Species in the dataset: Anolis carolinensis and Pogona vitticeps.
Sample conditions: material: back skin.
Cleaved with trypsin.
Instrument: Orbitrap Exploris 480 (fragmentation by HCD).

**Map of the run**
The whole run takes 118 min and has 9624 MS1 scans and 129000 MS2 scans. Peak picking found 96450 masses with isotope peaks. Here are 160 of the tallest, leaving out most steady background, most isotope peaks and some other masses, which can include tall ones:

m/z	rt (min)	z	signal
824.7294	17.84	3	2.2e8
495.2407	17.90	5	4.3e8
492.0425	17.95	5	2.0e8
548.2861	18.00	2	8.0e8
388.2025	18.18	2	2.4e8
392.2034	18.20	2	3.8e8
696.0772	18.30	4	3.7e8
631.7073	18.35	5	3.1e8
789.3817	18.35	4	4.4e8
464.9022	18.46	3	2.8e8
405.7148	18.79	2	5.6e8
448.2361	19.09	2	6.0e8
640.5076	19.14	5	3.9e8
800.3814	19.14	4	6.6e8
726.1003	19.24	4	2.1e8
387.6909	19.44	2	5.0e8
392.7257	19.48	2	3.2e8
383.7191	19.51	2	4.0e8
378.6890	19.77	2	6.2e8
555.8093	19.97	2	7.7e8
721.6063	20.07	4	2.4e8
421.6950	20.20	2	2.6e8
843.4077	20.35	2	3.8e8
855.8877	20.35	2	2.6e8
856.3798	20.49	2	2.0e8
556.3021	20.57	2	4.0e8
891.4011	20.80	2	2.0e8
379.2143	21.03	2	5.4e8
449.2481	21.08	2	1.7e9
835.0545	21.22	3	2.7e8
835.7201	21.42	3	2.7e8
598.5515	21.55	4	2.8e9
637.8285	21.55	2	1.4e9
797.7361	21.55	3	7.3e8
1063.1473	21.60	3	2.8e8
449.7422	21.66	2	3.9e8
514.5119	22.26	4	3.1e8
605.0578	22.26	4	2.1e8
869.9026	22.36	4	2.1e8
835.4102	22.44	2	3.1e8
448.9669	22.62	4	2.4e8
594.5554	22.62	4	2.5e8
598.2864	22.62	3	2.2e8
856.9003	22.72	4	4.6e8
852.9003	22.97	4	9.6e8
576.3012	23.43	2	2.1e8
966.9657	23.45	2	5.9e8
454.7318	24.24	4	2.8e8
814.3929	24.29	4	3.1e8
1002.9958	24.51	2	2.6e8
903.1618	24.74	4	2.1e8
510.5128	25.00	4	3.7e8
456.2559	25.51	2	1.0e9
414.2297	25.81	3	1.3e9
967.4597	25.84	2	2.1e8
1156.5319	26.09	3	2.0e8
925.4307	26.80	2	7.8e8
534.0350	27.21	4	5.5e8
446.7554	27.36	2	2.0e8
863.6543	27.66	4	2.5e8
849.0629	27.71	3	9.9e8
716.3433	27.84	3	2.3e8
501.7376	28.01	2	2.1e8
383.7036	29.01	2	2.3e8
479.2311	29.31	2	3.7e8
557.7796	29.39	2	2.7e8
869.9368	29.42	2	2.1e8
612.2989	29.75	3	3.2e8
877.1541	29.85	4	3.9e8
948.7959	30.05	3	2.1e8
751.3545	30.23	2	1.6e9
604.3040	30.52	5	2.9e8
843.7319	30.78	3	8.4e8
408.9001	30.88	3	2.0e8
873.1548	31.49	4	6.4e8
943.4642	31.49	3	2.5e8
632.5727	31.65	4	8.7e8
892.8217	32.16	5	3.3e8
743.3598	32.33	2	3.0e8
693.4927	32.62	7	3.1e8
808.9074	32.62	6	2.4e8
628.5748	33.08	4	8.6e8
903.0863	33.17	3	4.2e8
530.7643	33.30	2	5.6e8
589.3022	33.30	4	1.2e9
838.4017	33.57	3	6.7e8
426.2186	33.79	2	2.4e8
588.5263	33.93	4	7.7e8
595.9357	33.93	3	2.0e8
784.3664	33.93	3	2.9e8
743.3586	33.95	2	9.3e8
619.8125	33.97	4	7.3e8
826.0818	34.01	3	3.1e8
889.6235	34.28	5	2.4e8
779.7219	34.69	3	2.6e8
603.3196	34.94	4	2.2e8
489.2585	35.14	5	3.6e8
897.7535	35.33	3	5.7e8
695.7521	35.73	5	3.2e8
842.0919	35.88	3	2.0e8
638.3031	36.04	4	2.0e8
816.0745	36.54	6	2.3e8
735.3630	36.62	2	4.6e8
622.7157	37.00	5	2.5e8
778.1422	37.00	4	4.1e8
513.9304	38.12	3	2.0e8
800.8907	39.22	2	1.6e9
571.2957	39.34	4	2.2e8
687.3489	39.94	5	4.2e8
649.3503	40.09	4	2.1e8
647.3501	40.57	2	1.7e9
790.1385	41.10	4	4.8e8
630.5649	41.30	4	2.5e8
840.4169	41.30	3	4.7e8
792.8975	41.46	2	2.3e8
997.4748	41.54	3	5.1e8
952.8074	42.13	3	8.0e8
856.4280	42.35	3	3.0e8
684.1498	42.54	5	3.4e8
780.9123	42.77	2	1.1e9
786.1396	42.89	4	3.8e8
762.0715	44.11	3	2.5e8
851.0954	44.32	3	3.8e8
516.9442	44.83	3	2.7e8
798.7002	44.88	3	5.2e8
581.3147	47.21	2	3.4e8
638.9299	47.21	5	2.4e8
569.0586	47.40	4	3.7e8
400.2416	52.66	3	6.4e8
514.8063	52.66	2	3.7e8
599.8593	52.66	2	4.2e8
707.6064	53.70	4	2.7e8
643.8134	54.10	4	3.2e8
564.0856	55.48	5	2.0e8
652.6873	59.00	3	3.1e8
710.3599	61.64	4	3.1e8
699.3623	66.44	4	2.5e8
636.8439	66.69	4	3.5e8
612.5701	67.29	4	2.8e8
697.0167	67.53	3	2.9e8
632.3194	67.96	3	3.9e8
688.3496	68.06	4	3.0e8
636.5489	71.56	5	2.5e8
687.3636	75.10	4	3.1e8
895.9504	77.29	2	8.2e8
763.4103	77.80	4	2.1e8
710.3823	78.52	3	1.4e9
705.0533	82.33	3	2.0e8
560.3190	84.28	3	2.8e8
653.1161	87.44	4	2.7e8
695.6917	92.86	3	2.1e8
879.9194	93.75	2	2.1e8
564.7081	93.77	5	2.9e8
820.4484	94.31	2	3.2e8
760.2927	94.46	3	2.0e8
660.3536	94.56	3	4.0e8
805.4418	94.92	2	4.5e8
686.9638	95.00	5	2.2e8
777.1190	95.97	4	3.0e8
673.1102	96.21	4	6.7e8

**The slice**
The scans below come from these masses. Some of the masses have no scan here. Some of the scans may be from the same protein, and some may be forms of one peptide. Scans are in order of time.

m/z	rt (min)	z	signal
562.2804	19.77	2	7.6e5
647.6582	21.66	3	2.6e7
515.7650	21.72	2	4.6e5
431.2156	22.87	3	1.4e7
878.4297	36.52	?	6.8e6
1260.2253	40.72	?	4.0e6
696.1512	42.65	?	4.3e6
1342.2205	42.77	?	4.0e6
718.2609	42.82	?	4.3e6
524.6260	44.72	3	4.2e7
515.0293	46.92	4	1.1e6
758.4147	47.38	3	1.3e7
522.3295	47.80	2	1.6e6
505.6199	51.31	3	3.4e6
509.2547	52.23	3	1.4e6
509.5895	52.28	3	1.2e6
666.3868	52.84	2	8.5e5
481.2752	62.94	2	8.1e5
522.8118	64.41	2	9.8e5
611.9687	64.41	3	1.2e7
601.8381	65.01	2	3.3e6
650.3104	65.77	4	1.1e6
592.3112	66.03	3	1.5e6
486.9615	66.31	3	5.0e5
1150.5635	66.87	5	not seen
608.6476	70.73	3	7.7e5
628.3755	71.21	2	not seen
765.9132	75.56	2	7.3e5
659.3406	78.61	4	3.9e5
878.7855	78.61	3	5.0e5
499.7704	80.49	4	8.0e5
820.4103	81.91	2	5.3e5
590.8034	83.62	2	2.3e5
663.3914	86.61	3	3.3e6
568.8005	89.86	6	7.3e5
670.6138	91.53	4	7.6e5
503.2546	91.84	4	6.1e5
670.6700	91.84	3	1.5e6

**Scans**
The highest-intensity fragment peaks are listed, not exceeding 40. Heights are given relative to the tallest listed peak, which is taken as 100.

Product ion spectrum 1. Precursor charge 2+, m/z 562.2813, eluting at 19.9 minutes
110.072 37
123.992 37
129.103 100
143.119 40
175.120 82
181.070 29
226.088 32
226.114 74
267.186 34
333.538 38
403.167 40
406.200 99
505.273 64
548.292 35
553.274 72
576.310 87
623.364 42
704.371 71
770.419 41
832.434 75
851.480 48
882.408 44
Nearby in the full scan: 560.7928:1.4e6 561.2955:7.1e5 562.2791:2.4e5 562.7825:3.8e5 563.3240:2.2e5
Proposed sequence: QYQQAVSSGR (firm, 99%)
Assignments: y1 (175.120); y4 (406.200); y5 (505.273); y6 (576.310); y7 (704.371); y8 (832.434); b3-NH3 (403.167); parent-H2O++ (553.274)

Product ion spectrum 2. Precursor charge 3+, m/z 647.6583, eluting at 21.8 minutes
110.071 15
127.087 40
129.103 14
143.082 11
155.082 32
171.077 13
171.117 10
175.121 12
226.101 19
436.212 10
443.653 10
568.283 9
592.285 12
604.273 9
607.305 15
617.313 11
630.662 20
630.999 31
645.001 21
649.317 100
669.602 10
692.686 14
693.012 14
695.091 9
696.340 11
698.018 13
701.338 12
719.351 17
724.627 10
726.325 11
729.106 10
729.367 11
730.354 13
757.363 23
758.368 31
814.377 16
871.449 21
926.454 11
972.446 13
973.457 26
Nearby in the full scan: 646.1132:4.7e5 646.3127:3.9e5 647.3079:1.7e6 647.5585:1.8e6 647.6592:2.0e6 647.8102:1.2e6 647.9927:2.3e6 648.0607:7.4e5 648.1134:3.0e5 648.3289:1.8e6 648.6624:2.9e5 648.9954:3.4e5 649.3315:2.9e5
Proposed sequence: unidentified

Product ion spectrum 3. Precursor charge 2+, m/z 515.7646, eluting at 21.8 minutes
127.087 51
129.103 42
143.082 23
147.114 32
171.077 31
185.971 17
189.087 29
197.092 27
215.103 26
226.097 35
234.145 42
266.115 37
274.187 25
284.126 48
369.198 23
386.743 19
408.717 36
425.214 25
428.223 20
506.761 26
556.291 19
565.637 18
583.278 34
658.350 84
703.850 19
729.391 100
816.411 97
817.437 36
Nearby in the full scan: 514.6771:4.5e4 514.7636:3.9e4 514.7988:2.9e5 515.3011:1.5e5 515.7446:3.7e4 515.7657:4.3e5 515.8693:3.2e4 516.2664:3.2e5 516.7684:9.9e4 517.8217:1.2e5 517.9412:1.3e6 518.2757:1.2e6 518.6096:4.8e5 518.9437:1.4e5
Proposed sequence: [+42.0106]-ATSASSHLSK (firm, 99%)
Assignments: y1 (147.114); y2 (234.145); y6 (658.350); y7 (729.391); y8 (816.411); y8++ (408.717); b2 (215.103); y1-H2O (129.103); b2-H2O (197.092); b3-H2O (284.126); parent-H2O++ (506.761); int TS-H2O (171.077); int TS (189.087); int SSHL (425.214)

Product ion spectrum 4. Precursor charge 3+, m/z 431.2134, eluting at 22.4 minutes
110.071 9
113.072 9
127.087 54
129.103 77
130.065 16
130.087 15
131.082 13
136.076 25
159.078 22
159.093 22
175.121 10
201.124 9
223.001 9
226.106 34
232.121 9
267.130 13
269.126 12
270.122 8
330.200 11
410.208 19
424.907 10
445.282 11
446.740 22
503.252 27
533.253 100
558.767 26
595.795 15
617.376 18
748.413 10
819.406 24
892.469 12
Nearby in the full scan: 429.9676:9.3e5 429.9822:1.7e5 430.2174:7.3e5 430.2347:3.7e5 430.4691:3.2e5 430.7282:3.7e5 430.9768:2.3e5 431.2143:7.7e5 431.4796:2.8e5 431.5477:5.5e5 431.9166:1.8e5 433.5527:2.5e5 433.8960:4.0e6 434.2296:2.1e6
Proposed sequence: TGQWSAKPTC[+57.0215]R (firm, 99%)
Assignments: y1 (175.121); y4 (533.253); y4++ (267.130); y7 (819.406); y7++ (410.208); y8++ (503.252); y10++ (595.795); b2 (159.078); y9-NH3++ (558.767); b3-H2O (269.126); a2 (131.082); imm. W (159.093)

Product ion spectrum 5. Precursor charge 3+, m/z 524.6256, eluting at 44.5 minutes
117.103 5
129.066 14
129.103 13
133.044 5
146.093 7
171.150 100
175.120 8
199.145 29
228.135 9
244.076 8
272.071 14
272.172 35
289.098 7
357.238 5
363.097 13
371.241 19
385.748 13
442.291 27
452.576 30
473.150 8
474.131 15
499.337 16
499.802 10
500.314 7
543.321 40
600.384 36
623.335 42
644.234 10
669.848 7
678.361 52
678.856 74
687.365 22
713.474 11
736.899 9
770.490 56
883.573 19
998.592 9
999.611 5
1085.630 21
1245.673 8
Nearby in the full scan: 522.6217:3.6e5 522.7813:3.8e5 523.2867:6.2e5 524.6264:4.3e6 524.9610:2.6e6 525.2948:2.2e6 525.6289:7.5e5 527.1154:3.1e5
Proposed sequence: VVQC[+57.0215]SDLGLKEVPK (firm, 99%)
Assignments: y5 (600.384); y6 (713.474); y6++ (357.238); y7 (770.490); y7++ (385.748); y8 (883.573); y8++ (442.291); y9 (998.592); y9++ (499.802); y10 (1085.630); y10++ (543.321); y11 (1245.673); y11++ (623.335); y12++ (687.365); y13++ (736.899); b2 (199.145); y1-H2O (129.103); y4-NH3++ (228.135); y12-H2O++ (678.361); y12-NH3++ (678.856); a2 (171.150); int QC[+57.0215] (289.098); imm. C(cam) (133.044)

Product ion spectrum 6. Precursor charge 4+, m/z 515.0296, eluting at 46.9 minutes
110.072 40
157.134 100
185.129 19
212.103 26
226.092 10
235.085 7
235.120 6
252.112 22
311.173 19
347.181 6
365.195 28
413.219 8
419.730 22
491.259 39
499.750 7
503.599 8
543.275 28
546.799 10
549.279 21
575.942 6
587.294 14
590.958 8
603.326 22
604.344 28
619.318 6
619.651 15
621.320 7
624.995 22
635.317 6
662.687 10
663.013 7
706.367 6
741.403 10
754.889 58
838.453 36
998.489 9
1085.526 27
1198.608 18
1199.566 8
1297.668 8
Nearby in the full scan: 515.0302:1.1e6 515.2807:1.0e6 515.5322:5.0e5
Proposed sequence: ALINHPNVISC[+57.0215]PHLGASTR (good, 90%)
Assignments: y5 (491.259); y6 (604.344); y7 (741.403); y8 (838.453); y8++ (419.730); y9 (998.489); y9++ (499.750); y10 (1085.526); y11 (1198.608); y12 (1297.668); y13++ (706.367); y14++ (754.889); y14+++ (503.599); y15+++ (549.279); y16+++ (587.294); y17+++ (624.995); y18+++ (662.687); b2 (185.129); a2 (157.134); int PN (212.103); int HP (235.120); int NH (252.112); int PNV (311.173); int INH (365.195); imm. H (110.072)

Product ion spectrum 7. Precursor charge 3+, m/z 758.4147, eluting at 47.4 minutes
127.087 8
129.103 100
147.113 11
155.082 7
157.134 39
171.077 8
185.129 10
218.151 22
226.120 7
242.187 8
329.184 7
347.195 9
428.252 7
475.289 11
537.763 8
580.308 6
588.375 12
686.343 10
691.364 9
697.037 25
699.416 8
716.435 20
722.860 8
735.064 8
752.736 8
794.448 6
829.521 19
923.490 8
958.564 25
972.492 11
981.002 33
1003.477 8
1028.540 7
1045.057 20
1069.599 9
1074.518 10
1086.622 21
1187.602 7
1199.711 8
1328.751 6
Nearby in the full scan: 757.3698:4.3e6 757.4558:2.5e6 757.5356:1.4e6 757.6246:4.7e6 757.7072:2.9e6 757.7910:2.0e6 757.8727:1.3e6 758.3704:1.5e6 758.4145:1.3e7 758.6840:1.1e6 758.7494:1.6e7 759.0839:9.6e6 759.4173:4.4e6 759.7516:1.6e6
Proposed sequence: KLRYYAPPPIEGPSPGFDLR (tentative, 45%); another sequence or form (tentative, 55%)
Assignments: y10 (1074.518); y10++ (537.763); y11 (1187.602); y13++ (691.364); b2 (242.187); b9 (1086.622); b10 (1199.711); b11 (1328.751); b9-NH3 (1069.599); parent-NH3+++ (752.736)

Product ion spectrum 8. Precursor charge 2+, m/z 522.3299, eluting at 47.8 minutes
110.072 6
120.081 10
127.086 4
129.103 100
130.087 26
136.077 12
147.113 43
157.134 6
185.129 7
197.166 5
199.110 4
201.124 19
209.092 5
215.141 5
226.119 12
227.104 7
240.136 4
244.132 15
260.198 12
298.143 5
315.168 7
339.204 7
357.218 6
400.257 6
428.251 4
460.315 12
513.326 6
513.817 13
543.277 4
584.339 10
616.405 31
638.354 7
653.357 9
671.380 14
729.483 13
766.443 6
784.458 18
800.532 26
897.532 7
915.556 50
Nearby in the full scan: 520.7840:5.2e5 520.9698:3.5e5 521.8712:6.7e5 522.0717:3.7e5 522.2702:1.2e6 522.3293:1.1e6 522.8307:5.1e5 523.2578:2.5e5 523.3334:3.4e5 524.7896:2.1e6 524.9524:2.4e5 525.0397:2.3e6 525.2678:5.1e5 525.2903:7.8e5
Proposed sequence: KDAIGVSLIK (firm, 99%)
Assignments: y1 (147.113); y2 (260.198); y4 (460.315); y6 (616.405); y7 (729.483); y8 (800.532); y9 (915.556); b2 (244.132); b3 (315.168); b4 (428.251); b6 (584.339); b7 (671.380); b8 (784.458); y1-H2O (129.103); y1-NH3 (130.087); b2-H2O (226.119); b2-NH3 (227.104); b3-NH3 (298.143); b7-H2O (653.357); b8-H2O (766.443); a4 (400.257); parent-H2O++ (513.326); parent-NH3++ (513.817); int AI-CO (157.134); int AI (185.129); int SL (201.124); int IGVS (357.218)

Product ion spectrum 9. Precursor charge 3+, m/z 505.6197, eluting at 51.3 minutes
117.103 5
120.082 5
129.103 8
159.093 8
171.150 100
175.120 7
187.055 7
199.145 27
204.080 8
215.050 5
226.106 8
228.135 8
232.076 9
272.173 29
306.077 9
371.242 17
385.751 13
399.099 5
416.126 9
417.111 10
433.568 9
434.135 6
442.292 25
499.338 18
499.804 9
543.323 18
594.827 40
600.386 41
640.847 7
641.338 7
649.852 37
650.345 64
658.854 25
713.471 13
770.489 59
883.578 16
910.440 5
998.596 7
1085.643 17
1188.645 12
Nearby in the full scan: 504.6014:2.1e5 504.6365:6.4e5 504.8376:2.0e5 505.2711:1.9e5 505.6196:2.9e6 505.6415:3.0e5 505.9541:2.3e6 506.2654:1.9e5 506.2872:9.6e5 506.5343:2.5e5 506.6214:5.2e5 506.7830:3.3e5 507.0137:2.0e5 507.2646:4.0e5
Relative to scan 5, this peptide measures about 57.02 Da lighter. Shared peaks include that scan's y7, y7++, y8, y8++, y9, y9++, y10 and y10++. Shifted by that mass, divided by the ion's charge: that scan's y11 to 1188.645, y11++ to 594.827, y12++ to 658.854.
Proposed sequence: VVQCSDLGLKEVPK (good, 90%)
Assignments: y5 (600.386); y6 (713.471); y7 (770.489); y7++ (385.751); y8 (883.578); y8++ (442.292); y9 (998.596); y9++ (499.804); y10 (1085.643); y10++ (543.323); y11 (1188.645); y11++ (594.827); y12++ (658.854); b2 (199.145); y1-H2O (129.103); y4-NH3++ (228.135); y12-H2O++ (649.852); y12-NH3++ (650.345); a2 (171.150); int CSD (306.077)

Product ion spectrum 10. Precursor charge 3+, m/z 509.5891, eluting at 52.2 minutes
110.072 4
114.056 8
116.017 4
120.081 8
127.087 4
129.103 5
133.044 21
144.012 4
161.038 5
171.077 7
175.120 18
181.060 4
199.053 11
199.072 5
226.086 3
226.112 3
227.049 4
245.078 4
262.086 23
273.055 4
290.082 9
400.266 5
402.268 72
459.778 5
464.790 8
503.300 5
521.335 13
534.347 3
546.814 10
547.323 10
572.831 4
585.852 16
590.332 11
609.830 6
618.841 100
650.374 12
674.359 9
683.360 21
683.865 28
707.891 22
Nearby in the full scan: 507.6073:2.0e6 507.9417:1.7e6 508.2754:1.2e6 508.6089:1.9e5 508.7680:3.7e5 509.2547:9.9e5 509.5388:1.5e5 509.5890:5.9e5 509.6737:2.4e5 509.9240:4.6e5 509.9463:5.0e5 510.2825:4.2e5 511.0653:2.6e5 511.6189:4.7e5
Proposed sequence: C[+57.0215]ETKEIDFEKAR at M+1 (tentative, 60%); another sequence or form (tentative, 40%)
Assignments: y1 (175.120); y4 (503.300); y5 (650.374); y10++ (618.841); y11++ (683.360); b2 (290.082); y10-H2O++ (609.830); y11-H2O++ (674.359); a1 (133.044); a2 (262.086); imm. F (120.081); y11++ isotope (683.865)

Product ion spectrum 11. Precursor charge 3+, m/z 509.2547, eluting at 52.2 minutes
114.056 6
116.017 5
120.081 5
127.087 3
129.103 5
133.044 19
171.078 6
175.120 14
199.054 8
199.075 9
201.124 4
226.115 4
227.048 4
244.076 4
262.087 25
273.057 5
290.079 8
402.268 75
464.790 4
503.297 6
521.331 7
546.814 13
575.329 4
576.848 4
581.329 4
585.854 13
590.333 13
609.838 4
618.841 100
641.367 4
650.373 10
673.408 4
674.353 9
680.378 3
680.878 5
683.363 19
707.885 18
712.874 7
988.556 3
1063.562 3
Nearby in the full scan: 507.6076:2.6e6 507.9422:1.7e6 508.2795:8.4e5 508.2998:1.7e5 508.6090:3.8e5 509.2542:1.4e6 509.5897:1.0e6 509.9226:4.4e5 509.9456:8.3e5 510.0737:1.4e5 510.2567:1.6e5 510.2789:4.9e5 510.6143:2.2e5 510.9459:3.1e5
Proposed sequence: C[+57.0215]ETKEIDFEKAR (tentative, 55%); another sequence or form (tentative, 45%)
Assignments: y1 (175.120); y4 (503.297); y5 (650.373); y10++ (618.841); y11++ (683.363); b2 (290.079); y10-H2O++ (609.838); y11-H2O++ (674.353); a1 (133.044); a2 (262.087); imm. F (120.081)

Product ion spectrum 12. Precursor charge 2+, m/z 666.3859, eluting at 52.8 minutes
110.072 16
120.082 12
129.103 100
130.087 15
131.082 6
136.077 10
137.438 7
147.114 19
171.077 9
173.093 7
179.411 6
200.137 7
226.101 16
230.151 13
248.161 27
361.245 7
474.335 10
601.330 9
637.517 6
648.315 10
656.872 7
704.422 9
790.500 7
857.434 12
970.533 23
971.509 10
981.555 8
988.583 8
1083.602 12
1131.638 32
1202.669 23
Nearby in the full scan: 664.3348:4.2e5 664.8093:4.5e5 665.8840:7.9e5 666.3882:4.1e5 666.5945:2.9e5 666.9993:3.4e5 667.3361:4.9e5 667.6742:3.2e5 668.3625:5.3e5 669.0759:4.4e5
Proposed sequence: KASGPSVTELLTK at M+1 (firm, 99%)
Assignments: y1 (147.114); y2 (248.161); y3 (361.245); y4 (474.335); y6 (704.422); y11 (1131.638); y12 (1202.669); b2 (200.137); b9 (857.434); b10 (970.533); b11 (1083.602); y1-H2O (129.103); y1-NH3 (130.087); y2-H2O (230.151); parent-H2O++ (656.872)

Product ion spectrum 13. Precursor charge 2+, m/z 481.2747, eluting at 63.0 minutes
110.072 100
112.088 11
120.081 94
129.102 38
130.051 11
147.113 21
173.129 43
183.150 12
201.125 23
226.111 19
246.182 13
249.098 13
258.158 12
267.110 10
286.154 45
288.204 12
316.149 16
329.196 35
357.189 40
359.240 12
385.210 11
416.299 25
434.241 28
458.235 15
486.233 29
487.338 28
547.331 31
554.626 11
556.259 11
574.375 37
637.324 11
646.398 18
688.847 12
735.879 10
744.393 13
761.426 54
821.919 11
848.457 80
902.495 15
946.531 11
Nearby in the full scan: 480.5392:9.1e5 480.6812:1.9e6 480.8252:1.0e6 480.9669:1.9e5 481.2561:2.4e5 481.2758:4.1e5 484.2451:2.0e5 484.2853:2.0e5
Proposed sequence: LSDVLGMVK (firm, 99%)
Assignments: y1 (147.113); y2 (246.182); y4 (434.241); y5 (547.331); y6 (646.398); y7 (761.426); y8 (848.457); b2 (201.125); b3 (316.149); y1-H2O (129.102); y7-NH3 (744.393); a2 (173.129); int DVLG (385.210)

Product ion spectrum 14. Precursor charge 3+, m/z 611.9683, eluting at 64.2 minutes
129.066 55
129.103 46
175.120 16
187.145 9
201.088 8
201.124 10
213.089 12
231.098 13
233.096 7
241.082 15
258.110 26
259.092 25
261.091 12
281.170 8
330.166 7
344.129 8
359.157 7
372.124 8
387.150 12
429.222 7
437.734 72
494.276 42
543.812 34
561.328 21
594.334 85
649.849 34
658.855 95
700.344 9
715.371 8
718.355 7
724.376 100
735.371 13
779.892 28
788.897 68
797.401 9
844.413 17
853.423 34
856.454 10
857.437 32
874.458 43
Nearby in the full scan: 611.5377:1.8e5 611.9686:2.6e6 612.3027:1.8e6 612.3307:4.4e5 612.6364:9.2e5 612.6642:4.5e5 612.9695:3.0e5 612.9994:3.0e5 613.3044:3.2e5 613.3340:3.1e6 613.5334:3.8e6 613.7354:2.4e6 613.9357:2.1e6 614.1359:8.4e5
Proposed sequence: GAEEMETVIPTDVMRR (firm, 99%)
Assignments: y1 (175.120); y4 (561.328); y4++ (281.170); y7 (874.458); y7++ (437.734); y8++ (494.276); y9++ (543.812); y10++ (594.334); y11++ (658.855); y12++ (724.376); y13++ (788.897); y14++ (853.423); b2 (129.066); b3 (258.110); b4 (387.150); y5-NH3++ (330.166); y7-H2O (856.454); y7-NH3 (857.437); y7-NH3++ (429.222); y11-H2O++ (649.849); y12-H2O++ (715.371); y13-H2O++ (779.892); y14-H2O++ (844.413); a4 (359.157); int AE (201.088); int TV (201.124); int ET-H2O (213.089); int ET (231.098); int EM-CO (233.096); int EE-H2O (241.082); int EE (259.092); int EM (261.091); int PTDVMR (700.344)

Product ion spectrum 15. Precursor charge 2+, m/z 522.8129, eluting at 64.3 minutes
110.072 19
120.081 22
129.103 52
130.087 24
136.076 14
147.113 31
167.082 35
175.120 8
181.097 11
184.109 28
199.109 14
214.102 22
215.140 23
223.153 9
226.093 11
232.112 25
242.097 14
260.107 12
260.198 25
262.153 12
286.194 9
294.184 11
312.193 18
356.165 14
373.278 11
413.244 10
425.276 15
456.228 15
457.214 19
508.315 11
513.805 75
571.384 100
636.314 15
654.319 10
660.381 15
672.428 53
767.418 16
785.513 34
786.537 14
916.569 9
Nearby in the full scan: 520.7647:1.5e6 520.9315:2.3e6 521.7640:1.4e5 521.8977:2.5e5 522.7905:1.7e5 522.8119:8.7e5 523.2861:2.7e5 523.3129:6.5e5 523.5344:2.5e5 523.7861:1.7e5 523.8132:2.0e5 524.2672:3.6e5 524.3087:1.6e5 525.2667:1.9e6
Proposed sequence: QMITPTLLK (firm, 99%)
Assignments: y1 (147.113); y2 (260.198); y3 (373.278); y5 (571.384); y5++ (286.194); y6 (672.428); y7 (785.513); y8 (916.569); b2 (260.107); y1-H2O (129.103); y1-NH3 (130.087); b2-H2O (242.097); b3-NH3 (356.165); b4-H2O (456.228); b4-NH3 (457.214); b6-H2O (654.319); b7-H2O (767.418); a2 (232.112); parent-H2O++ (513.805); int TP-H2O (181.097); int TP (199.109); int IT (215.140); int ITP-H2O (294.184); int ITP (312.193); int PTLL (425.276)

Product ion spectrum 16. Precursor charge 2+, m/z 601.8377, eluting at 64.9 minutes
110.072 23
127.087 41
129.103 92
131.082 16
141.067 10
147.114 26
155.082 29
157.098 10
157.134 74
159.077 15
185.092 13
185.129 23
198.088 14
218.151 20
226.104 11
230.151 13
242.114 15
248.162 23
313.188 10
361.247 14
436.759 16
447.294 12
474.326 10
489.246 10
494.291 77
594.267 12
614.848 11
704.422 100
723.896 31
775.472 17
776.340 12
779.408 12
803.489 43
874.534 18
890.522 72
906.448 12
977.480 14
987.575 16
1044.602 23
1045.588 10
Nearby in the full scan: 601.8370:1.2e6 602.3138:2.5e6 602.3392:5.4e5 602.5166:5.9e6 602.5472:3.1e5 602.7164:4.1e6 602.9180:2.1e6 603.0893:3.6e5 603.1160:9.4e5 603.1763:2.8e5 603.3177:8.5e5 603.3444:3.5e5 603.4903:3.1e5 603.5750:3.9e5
Proposed sequence: ASGPSVTELLTK (firm, 99%)
Assignments: y1 (147.114); y2 (248.162); y3 (361.247); y4 (474.326); y6 (704.422); y7 (803.489); y8 (890.522); y9 (987.575); y9++ (494.291); y10 (1044.602); b2 (159.077); y1-H2O (129.103); y2-H2O (230.151); y8-H2O++ (436.759); b2-H2O (141.067); b3-H2O (198.088); a2 (131.082); int GP-CO (127.087); int GP (155.082); int PS-CO (157.098); int PS (185.092); int SGP (242.114)

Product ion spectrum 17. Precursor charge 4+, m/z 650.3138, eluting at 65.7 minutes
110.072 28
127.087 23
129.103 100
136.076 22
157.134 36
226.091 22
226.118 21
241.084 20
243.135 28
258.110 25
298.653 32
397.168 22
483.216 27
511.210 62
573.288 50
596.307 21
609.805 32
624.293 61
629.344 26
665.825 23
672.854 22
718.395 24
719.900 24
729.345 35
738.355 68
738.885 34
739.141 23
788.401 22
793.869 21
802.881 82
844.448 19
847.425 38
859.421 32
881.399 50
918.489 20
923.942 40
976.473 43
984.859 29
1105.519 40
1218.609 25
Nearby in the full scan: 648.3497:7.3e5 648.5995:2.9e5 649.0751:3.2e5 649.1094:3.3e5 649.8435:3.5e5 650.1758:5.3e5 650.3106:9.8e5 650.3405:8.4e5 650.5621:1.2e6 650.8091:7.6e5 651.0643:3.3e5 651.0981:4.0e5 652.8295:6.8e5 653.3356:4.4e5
Proposed sequence: MHQNIQELEEQLEEEESARQK (firm, 99%)
Assignments: y6 (718.395); y7 (847.425); y8 (976.473); y9 (1105.519); y10 (1218.609); y10++ (609.805); y12++ (738.355); y13++ (802.881); y14++ (859.421); y14+++ (573.288); y15++ (923.942); b3 (397.168); b4 (511.210); b5 (624.293); b7 (881.399); y1-H2O (129.103); y12-H2O++ (729.345); y13-H2O++ (793.869); a4 (483.216); int EL (243.135); int QE (258.110); imm. H (110.072)

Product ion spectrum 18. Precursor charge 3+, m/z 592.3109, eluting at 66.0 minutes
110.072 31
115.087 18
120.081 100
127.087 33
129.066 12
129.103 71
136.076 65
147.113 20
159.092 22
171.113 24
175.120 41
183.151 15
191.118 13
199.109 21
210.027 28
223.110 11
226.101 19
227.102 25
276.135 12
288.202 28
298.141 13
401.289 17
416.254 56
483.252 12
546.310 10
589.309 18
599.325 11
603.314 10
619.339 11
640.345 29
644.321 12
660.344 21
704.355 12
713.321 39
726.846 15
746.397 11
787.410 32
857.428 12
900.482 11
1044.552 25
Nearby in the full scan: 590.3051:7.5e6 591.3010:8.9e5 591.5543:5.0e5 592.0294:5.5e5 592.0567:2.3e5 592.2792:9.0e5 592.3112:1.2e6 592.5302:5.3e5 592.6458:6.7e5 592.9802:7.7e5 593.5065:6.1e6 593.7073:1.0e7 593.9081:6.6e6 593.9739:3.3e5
Proposed sequence: TPIGSFQGSLFSHPATK (firm, 99%)
Assignments: y1 (147.113); y4 (416.254); y6 (640.345); y7 (787.410); y10 (1044.552); y12++ (660.344); b2 (199.109); b6 (603.314); y1-H2O (129.103); a2 (171.113); imm. H (110.072); imm. F (120.081)

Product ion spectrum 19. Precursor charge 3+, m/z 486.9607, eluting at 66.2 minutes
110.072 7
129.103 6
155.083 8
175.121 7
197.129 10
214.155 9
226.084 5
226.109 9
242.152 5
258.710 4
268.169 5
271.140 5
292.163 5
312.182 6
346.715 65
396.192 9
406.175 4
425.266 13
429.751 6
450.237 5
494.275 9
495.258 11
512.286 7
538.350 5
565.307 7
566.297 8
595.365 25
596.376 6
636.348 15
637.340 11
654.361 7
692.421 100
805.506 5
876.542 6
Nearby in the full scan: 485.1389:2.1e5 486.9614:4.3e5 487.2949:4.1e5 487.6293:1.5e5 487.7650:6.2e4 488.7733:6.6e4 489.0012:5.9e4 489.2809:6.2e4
Proposed sequence: QIGNVAALPGIIHR (firm, 99%)
Assignments: y1 (175.121); y2 (312.182); y3 (425.266); y4 (538.350); y5 (595.365); y6 (692.421); y6++ (346.715); y7 (805.506); y8 (876.542); b2 (242.152); b5 (512.286); b7 (654.361); b4-NH3 (396.192); b5-H2O (494.275); b5-NH3 (495.258); b6-H2O (565.307); b6-NH3 (566.297); b7-H2O (636.348); b7-NH3 (637.340); a2 (214.155); int PG (155.083); int LPG (268.169); int GNV (271.140); imm. H (110.072)

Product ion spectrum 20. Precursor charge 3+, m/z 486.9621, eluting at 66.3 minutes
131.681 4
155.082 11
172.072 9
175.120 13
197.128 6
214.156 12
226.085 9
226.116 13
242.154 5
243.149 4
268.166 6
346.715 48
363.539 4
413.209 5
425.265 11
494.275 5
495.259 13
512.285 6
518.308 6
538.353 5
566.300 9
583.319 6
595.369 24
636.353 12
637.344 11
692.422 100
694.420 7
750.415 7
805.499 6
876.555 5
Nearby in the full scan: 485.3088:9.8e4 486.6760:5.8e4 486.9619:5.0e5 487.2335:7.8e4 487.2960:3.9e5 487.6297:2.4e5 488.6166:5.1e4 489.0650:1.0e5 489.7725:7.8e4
The same precursor as scan 19 and at about the same time. Shared peaks include that scan's y1, y3, y4, y5, y6, y6++, y7 and y8.
Proposed sequence: QIGNVAALPGIIHR (good, 90%)
Assignments: y1 (175.120); y3 (425.265); y4 (538.353); y5 (595.369); y6 (692.422); y6++ (346.715); y7 (805.499); y8 (876.555); b2 (242.154); b4 (413.209); b5 (512.285); b6 (583.319); b5-H2O (494.275); b5-NH3 (495.259); b6-NH3 (566.300); b7-H2O (636.353); b8-NH3 (750.415); a2 (214.156); int PG (155.082); int GN (172.072); int LPG (268.166); int PGIIH (518.308)

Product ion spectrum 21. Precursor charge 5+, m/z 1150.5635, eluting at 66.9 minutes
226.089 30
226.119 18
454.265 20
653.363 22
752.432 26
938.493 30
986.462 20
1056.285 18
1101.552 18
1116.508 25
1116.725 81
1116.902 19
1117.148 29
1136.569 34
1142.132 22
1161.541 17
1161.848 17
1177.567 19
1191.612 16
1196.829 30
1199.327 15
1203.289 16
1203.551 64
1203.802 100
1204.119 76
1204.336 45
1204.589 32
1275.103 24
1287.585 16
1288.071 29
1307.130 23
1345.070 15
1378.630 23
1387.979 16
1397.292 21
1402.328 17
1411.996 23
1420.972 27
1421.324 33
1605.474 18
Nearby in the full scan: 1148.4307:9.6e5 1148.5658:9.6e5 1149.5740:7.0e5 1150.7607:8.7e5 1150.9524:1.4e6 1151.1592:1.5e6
Proposed sequence: unassigned

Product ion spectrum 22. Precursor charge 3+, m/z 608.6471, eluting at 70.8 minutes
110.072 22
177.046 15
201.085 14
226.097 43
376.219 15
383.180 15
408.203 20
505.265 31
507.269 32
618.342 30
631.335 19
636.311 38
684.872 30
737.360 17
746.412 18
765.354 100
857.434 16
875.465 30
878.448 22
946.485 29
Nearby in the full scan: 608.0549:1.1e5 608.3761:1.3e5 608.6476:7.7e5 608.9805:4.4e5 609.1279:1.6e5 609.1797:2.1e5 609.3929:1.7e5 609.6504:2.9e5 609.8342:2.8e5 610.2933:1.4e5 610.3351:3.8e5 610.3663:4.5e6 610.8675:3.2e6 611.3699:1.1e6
Proposed sequence: HAQAVEELAEQLEQTK (firm, 99%)
Assignments: y3 (376.219); y4 (505.265); y5 (618.342); y6 (746.412); y8 (946.485); b4 (408.203); b5 (507.269); b6 (636.311); b7 (765.354); b7++ (383.180); b8 (878.448); y7-H2O (857.434); a7 (737.360); imm. H (110.072)

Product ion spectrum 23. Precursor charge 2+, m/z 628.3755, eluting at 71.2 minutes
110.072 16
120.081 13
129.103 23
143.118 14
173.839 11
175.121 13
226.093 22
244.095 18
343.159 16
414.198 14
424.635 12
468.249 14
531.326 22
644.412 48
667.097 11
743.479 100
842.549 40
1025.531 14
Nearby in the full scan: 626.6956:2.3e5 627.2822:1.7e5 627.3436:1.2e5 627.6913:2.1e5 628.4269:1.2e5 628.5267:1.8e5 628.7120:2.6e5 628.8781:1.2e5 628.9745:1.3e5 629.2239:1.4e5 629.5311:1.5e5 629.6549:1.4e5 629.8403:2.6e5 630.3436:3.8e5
Proposed sequence: GLNEVVIVSAVR (good, 90%)
Assignments: y1 (175.121); y5 (531.326); y6 (644.412); y7 (743.479); y8 (842.549); b4 (414.198); a2 (143.118); int NE (244.095)

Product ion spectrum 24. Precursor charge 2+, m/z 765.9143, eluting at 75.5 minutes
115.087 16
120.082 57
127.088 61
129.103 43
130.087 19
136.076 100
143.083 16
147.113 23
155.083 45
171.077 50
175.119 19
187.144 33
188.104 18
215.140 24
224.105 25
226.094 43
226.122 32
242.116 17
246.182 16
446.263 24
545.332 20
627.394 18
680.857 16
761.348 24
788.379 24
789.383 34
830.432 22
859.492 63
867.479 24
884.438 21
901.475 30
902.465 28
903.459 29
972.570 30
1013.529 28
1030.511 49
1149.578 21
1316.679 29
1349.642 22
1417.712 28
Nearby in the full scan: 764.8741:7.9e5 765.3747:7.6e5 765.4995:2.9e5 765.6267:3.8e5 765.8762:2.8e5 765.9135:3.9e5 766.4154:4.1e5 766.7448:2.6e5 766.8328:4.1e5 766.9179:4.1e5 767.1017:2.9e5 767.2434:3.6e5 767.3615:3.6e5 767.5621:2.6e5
Proposed sequence: ITDNDLNSIVAEVK (good, 90%)
Assignments: y1 (147.113); y2 (246.182); y4 (446.263); y5 (545.332); y8 (859.492); y9 (972.570); y12 (1316.679); y13 (1417.712); b2 (215.140); y1-H2O (129.103); y1-NH3 (130.087); a2 (187.144)

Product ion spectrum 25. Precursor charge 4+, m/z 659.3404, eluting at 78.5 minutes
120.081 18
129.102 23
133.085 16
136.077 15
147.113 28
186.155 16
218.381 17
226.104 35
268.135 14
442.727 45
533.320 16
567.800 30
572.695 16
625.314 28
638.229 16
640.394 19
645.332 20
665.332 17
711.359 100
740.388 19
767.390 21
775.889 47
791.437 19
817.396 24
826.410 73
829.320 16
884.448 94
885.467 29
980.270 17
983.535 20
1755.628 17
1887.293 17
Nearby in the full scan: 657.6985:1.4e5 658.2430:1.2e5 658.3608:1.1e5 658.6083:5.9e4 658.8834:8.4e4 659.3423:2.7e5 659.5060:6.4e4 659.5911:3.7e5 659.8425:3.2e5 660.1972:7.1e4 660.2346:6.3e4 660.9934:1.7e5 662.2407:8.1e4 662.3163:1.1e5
Proposed sequence: LQRELEDVTETADAMNREVSSLK (good, 90%)
Assignments: y1 (147.113); y10++ (567.800); y11++ (625.314); y13++ (711.359); y14++ (775.889); y15++ (826.410); b7 (884.448); b7++ (442.727); y1-H2O (129.102); y15-H2O++ (817.396)

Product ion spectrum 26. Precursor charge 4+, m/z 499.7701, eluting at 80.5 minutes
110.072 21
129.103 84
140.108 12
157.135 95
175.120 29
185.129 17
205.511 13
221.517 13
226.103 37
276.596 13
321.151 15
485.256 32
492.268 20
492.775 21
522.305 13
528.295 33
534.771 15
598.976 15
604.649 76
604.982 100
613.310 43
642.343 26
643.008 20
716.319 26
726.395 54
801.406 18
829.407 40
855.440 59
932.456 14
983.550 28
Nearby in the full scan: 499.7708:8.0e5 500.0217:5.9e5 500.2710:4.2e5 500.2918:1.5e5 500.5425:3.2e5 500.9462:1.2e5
Proposed sequence: ALDDIRESIKELQFYR (firm, 99%)
Assignments: y1 (175.120); y3 (485.256); y4 (613.310); y5 (726.395); y6 (855.440); y7++ (492.268); y14+++ (604.649); y15+++ (642.343); b2 (185.129); y2-NH3 (321.151); a2 (157.135); y7++ isotope (492.775); y14+++ isotope (604.982)

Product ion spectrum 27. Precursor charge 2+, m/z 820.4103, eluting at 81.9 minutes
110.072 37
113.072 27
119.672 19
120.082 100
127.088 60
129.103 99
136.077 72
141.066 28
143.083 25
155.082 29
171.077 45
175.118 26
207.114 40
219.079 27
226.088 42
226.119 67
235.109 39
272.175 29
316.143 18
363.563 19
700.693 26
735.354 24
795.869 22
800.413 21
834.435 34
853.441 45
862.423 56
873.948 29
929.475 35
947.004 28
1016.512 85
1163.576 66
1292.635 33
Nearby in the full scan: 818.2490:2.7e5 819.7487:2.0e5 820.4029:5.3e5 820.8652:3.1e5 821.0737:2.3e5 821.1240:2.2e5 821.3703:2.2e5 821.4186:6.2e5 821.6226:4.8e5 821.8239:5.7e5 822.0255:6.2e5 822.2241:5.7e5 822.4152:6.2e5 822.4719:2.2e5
Proposed sequence: SFLEFSEDSVQVPR (firm, 99%)
Assignments: y1 (175.118); y2 (272.175); y7 (800.413); y8 (929.475); y9 (1016.512); y10 (1163.576); y11 (1292.635); b2 (235.109); a2 (207.114); imm. F (120.082)

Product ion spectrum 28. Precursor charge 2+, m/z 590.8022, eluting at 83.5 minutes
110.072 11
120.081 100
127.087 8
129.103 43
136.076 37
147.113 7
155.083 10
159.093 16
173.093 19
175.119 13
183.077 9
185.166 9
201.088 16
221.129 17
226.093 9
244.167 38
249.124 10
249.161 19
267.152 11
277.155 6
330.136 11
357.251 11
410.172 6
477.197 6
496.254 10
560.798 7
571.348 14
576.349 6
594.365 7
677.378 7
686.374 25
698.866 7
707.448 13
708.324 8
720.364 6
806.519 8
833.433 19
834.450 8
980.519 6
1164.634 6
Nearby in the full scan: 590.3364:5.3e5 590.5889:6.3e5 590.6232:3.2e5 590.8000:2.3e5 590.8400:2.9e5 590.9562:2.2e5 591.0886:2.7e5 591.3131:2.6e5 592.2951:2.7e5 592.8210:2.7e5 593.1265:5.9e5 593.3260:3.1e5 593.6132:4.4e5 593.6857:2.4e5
Proposed sequence: EAFFDVDLPK (firm, 99%)
Assignments: y1 (147.113); y2 (244.167); y3 (357.251); y5 (571.348); y6 (686.374); y8 (980.519); b2 (201.088); y1-H2O (129.103); b2-H2O (183.077); a2 (173.093); int FFD (410.172); int FDVD (477.197); imm. F (120.081)

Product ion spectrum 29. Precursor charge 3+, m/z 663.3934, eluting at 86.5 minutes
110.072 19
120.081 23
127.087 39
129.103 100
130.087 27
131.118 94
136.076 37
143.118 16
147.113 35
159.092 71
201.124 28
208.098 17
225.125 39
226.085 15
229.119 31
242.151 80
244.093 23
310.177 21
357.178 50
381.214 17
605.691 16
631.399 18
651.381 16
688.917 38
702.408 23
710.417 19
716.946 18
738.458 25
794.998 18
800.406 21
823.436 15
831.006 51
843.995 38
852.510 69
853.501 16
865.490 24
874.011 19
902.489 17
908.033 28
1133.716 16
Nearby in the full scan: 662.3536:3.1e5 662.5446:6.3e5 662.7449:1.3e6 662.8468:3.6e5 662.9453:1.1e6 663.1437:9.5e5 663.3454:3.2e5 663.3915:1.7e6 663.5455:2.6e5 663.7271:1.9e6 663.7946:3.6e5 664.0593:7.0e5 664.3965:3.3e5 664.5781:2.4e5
Proposed sequence: not identified

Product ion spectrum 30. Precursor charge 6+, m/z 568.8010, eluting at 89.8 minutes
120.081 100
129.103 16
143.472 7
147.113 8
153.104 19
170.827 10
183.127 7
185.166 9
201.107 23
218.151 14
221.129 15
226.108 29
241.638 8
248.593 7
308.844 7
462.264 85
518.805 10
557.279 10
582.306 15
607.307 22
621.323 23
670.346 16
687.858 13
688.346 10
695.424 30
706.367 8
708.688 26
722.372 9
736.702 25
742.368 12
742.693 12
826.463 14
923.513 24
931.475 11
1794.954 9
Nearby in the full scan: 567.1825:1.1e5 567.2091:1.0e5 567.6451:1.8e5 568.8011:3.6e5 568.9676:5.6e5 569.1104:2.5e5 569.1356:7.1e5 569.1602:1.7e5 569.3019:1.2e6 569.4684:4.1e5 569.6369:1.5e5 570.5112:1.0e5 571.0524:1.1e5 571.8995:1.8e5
Proposed sequence: VLGRPKPDEMNHKMIDFDTFLPMLQHVAK (good, 90%)
Assignments: y1 (147.113); y2 (218.151); y6 (695.424); y7 (826.463); y8 (923.513); y8++ (462.264); y9++ (518.805); b12++ (687.858); b16++ (931.475); b16+++ (621.323); b17+++ (670.346); b18+++ (708.688); b19+++ (742.368); y1-H2O (129.103); a2 (185.166); int PMLQH (607.307); imm. F (120.081)

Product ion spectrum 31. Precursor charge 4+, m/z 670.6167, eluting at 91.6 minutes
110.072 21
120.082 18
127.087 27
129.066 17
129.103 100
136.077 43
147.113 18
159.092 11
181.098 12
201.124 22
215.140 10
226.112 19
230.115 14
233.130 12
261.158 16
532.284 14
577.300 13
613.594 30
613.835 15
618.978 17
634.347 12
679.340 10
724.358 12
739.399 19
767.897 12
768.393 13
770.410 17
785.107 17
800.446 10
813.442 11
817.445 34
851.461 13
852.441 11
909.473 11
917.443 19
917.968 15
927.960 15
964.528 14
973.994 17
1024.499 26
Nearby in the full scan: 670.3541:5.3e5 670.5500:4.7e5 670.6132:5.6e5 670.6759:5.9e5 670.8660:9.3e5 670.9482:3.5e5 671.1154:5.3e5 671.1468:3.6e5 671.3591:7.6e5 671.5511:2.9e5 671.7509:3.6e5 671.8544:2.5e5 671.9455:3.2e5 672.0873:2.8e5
Proposed sequence: GATPYGGIKLEDLIVKDGLTDVYNK (good, 90%)
Assignments: y1 (147.113); y2 (261.158); y7 (852.441); y8 (909.473); y9 (1024.499); y22+++ (817.445); b2 (129.066); b3 (230.115); y1-H2O (129.103); imm. Y (136.077)

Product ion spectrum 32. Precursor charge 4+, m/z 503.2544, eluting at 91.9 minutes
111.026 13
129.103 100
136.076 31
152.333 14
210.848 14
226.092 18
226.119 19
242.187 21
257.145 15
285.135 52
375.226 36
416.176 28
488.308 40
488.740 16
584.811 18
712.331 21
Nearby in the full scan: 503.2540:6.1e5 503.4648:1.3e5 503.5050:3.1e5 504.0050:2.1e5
Proposed sequence: FHMYTKEELEDVIKDI (good, 90%)
Assignments: y3 (375.226); y4 (488.308); b2 (285.135); b3 (416.176); a2 (257.145); int IK (242.187); imm. Y (136.076)

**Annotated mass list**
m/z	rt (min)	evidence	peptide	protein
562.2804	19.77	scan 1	QYQQAVSSGR	Inter-alpha-trypsin inhibitor heavy chain H3 (A0ABM5FCM8)
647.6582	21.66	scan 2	unknown	-
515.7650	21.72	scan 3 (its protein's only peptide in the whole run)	[+42.0106]-ATSASSHLSK	GLUL (rests on one peptide)
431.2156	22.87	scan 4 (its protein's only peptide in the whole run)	TGQWSAKPTC[+57.0215]R	APOH (rests on one peptide)
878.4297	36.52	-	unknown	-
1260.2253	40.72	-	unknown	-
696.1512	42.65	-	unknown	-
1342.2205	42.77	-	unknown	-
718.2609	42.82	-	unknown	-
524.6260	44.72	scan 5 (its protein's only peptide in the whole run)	VVQC[+57.0215]SDLGLKEVPK	BGN (rests on one peptide)
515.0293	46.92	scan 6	ALINHPNVISC[+57.0215]PHLGASTR	PHGDH
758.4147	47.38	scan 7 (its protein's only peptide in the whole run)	KLRYYAPPPIEGPSPGFDLR (only a guess)	DXO, if the peptide is right (rests on one peptide)
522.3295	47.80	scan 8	KDAIGVSLIK	GPD1
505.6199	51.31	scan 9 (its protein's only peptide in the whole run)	VVQCSDLGLKEVPK	BGN (rests on one peptide)
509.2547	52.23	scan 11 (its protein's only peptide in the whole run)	C[+57.0215]ETKEIDFEKAR (uncertain)	Uncharacterized protein (A0ABM5FIG6), if the peptide is right (rests on one peptide)
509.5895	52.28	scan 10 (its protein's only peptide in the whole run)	C[+57.0215]ETKEIDFEKAR at M+1 (uncertain)	Uncharacterized protein (A0ABM5FIG6), if the peptide is right (rests on one peptide)
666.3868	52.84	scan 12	KASGPSVTELLTK at M+1	H1-4
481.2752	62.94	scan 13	LSDVLGMVK	CAMK2B
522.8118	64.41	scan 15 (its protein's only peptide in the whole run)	QMITPTLLK	GAMT (rests on one peptide)
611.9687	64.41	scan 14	GAEEMETVIPTDVMRR	PARK7
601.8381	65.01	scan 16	ASGPSVTELLTK	H1-4
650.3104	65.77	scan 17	MHQNIQELEEQLEEEESARQK	MYH9
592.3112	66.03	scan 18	TPIGSFQGSLFSHPATK	ACAT1
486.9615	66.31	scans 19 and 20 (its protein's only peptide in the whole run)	QIGNVAALPGIIHR	RTCB (rests on one peptide)
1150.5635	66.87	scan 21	unknown	-
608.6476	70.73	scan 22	HAQAVEELAEQLEQTK	MYH9
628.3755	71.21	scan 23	GLNEVVIVSAVR	ACAT1
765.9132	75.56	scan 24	ITDNDLNSIVAEVK	Inter-alpha-trypsin inhibitor heavy chain H3 (A0ABM5FCM8)
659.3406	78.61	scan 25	LQRELEDVTETADAMNREVSSLK	MYH9
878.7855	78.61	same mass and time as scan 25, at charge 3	LQRELEDVTETADAMNREVSSLK	MYH9
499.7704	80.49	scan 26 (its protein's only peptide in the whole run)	ALDDIRESIKELQFYR	REXO2 (rests on one peptide)
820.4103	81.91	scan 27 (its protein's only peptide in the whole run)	SFLEFSEDSVQVPR	FXR2 (rests on one peptide)
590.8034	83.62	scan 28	EAFFDVDLPK	Inter-alpha-trypsin inhibitor heavy chain H3 (A0ABM5FCM8)
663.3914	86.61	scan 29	unknown	-
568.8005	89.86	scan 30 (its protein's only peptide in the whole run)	VLGRPKPDEMNHKMIDFDTFLPMLQHVAK	MYL3 (rests on one peptide)
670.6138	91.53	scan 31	GATPYGGIKLEDLIVKDGLTDVYNK	ACAT1
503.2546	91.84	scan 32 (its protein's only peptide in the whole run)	FHMYTKEELEDVIKDI	PSMA5 (rests on one peptide)
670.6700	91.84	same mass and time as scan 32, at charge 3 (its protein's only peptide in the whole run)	FHMYTKEELEDVIKDI	PSMA5 (rests on one peptide)

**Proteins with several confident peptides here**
- Scans 1, 24 and 28: 3 peptides of Inter-alpha-trypsin inhibitor heavy chain H3 (LOC110080622, A0ABM5FCM8). These scans cover residues 76-85, 114-123 and 506-519 of its 895 residues.
- Scans 12 and 16: 2 peptides of Histone H1.4 (H1-4, A0A6J0T843). These scans cover residues 36-48 of its 215 residues.
- Scans 17, 22 and 25: 3 peptides of Myosin-9 (MYH9, A0A6J0T7K1). These scans cover residues 941-961, 1194-1209 and 1896-1918 of its 1960 residues.
- Scans 18, 23 and 31: 3 peptides of acetyl-CoA C-acetyltransferase (ACAT1, A0A6J0UHU2). These scans cover residues 27-55 and 155-179 of its 416 residues.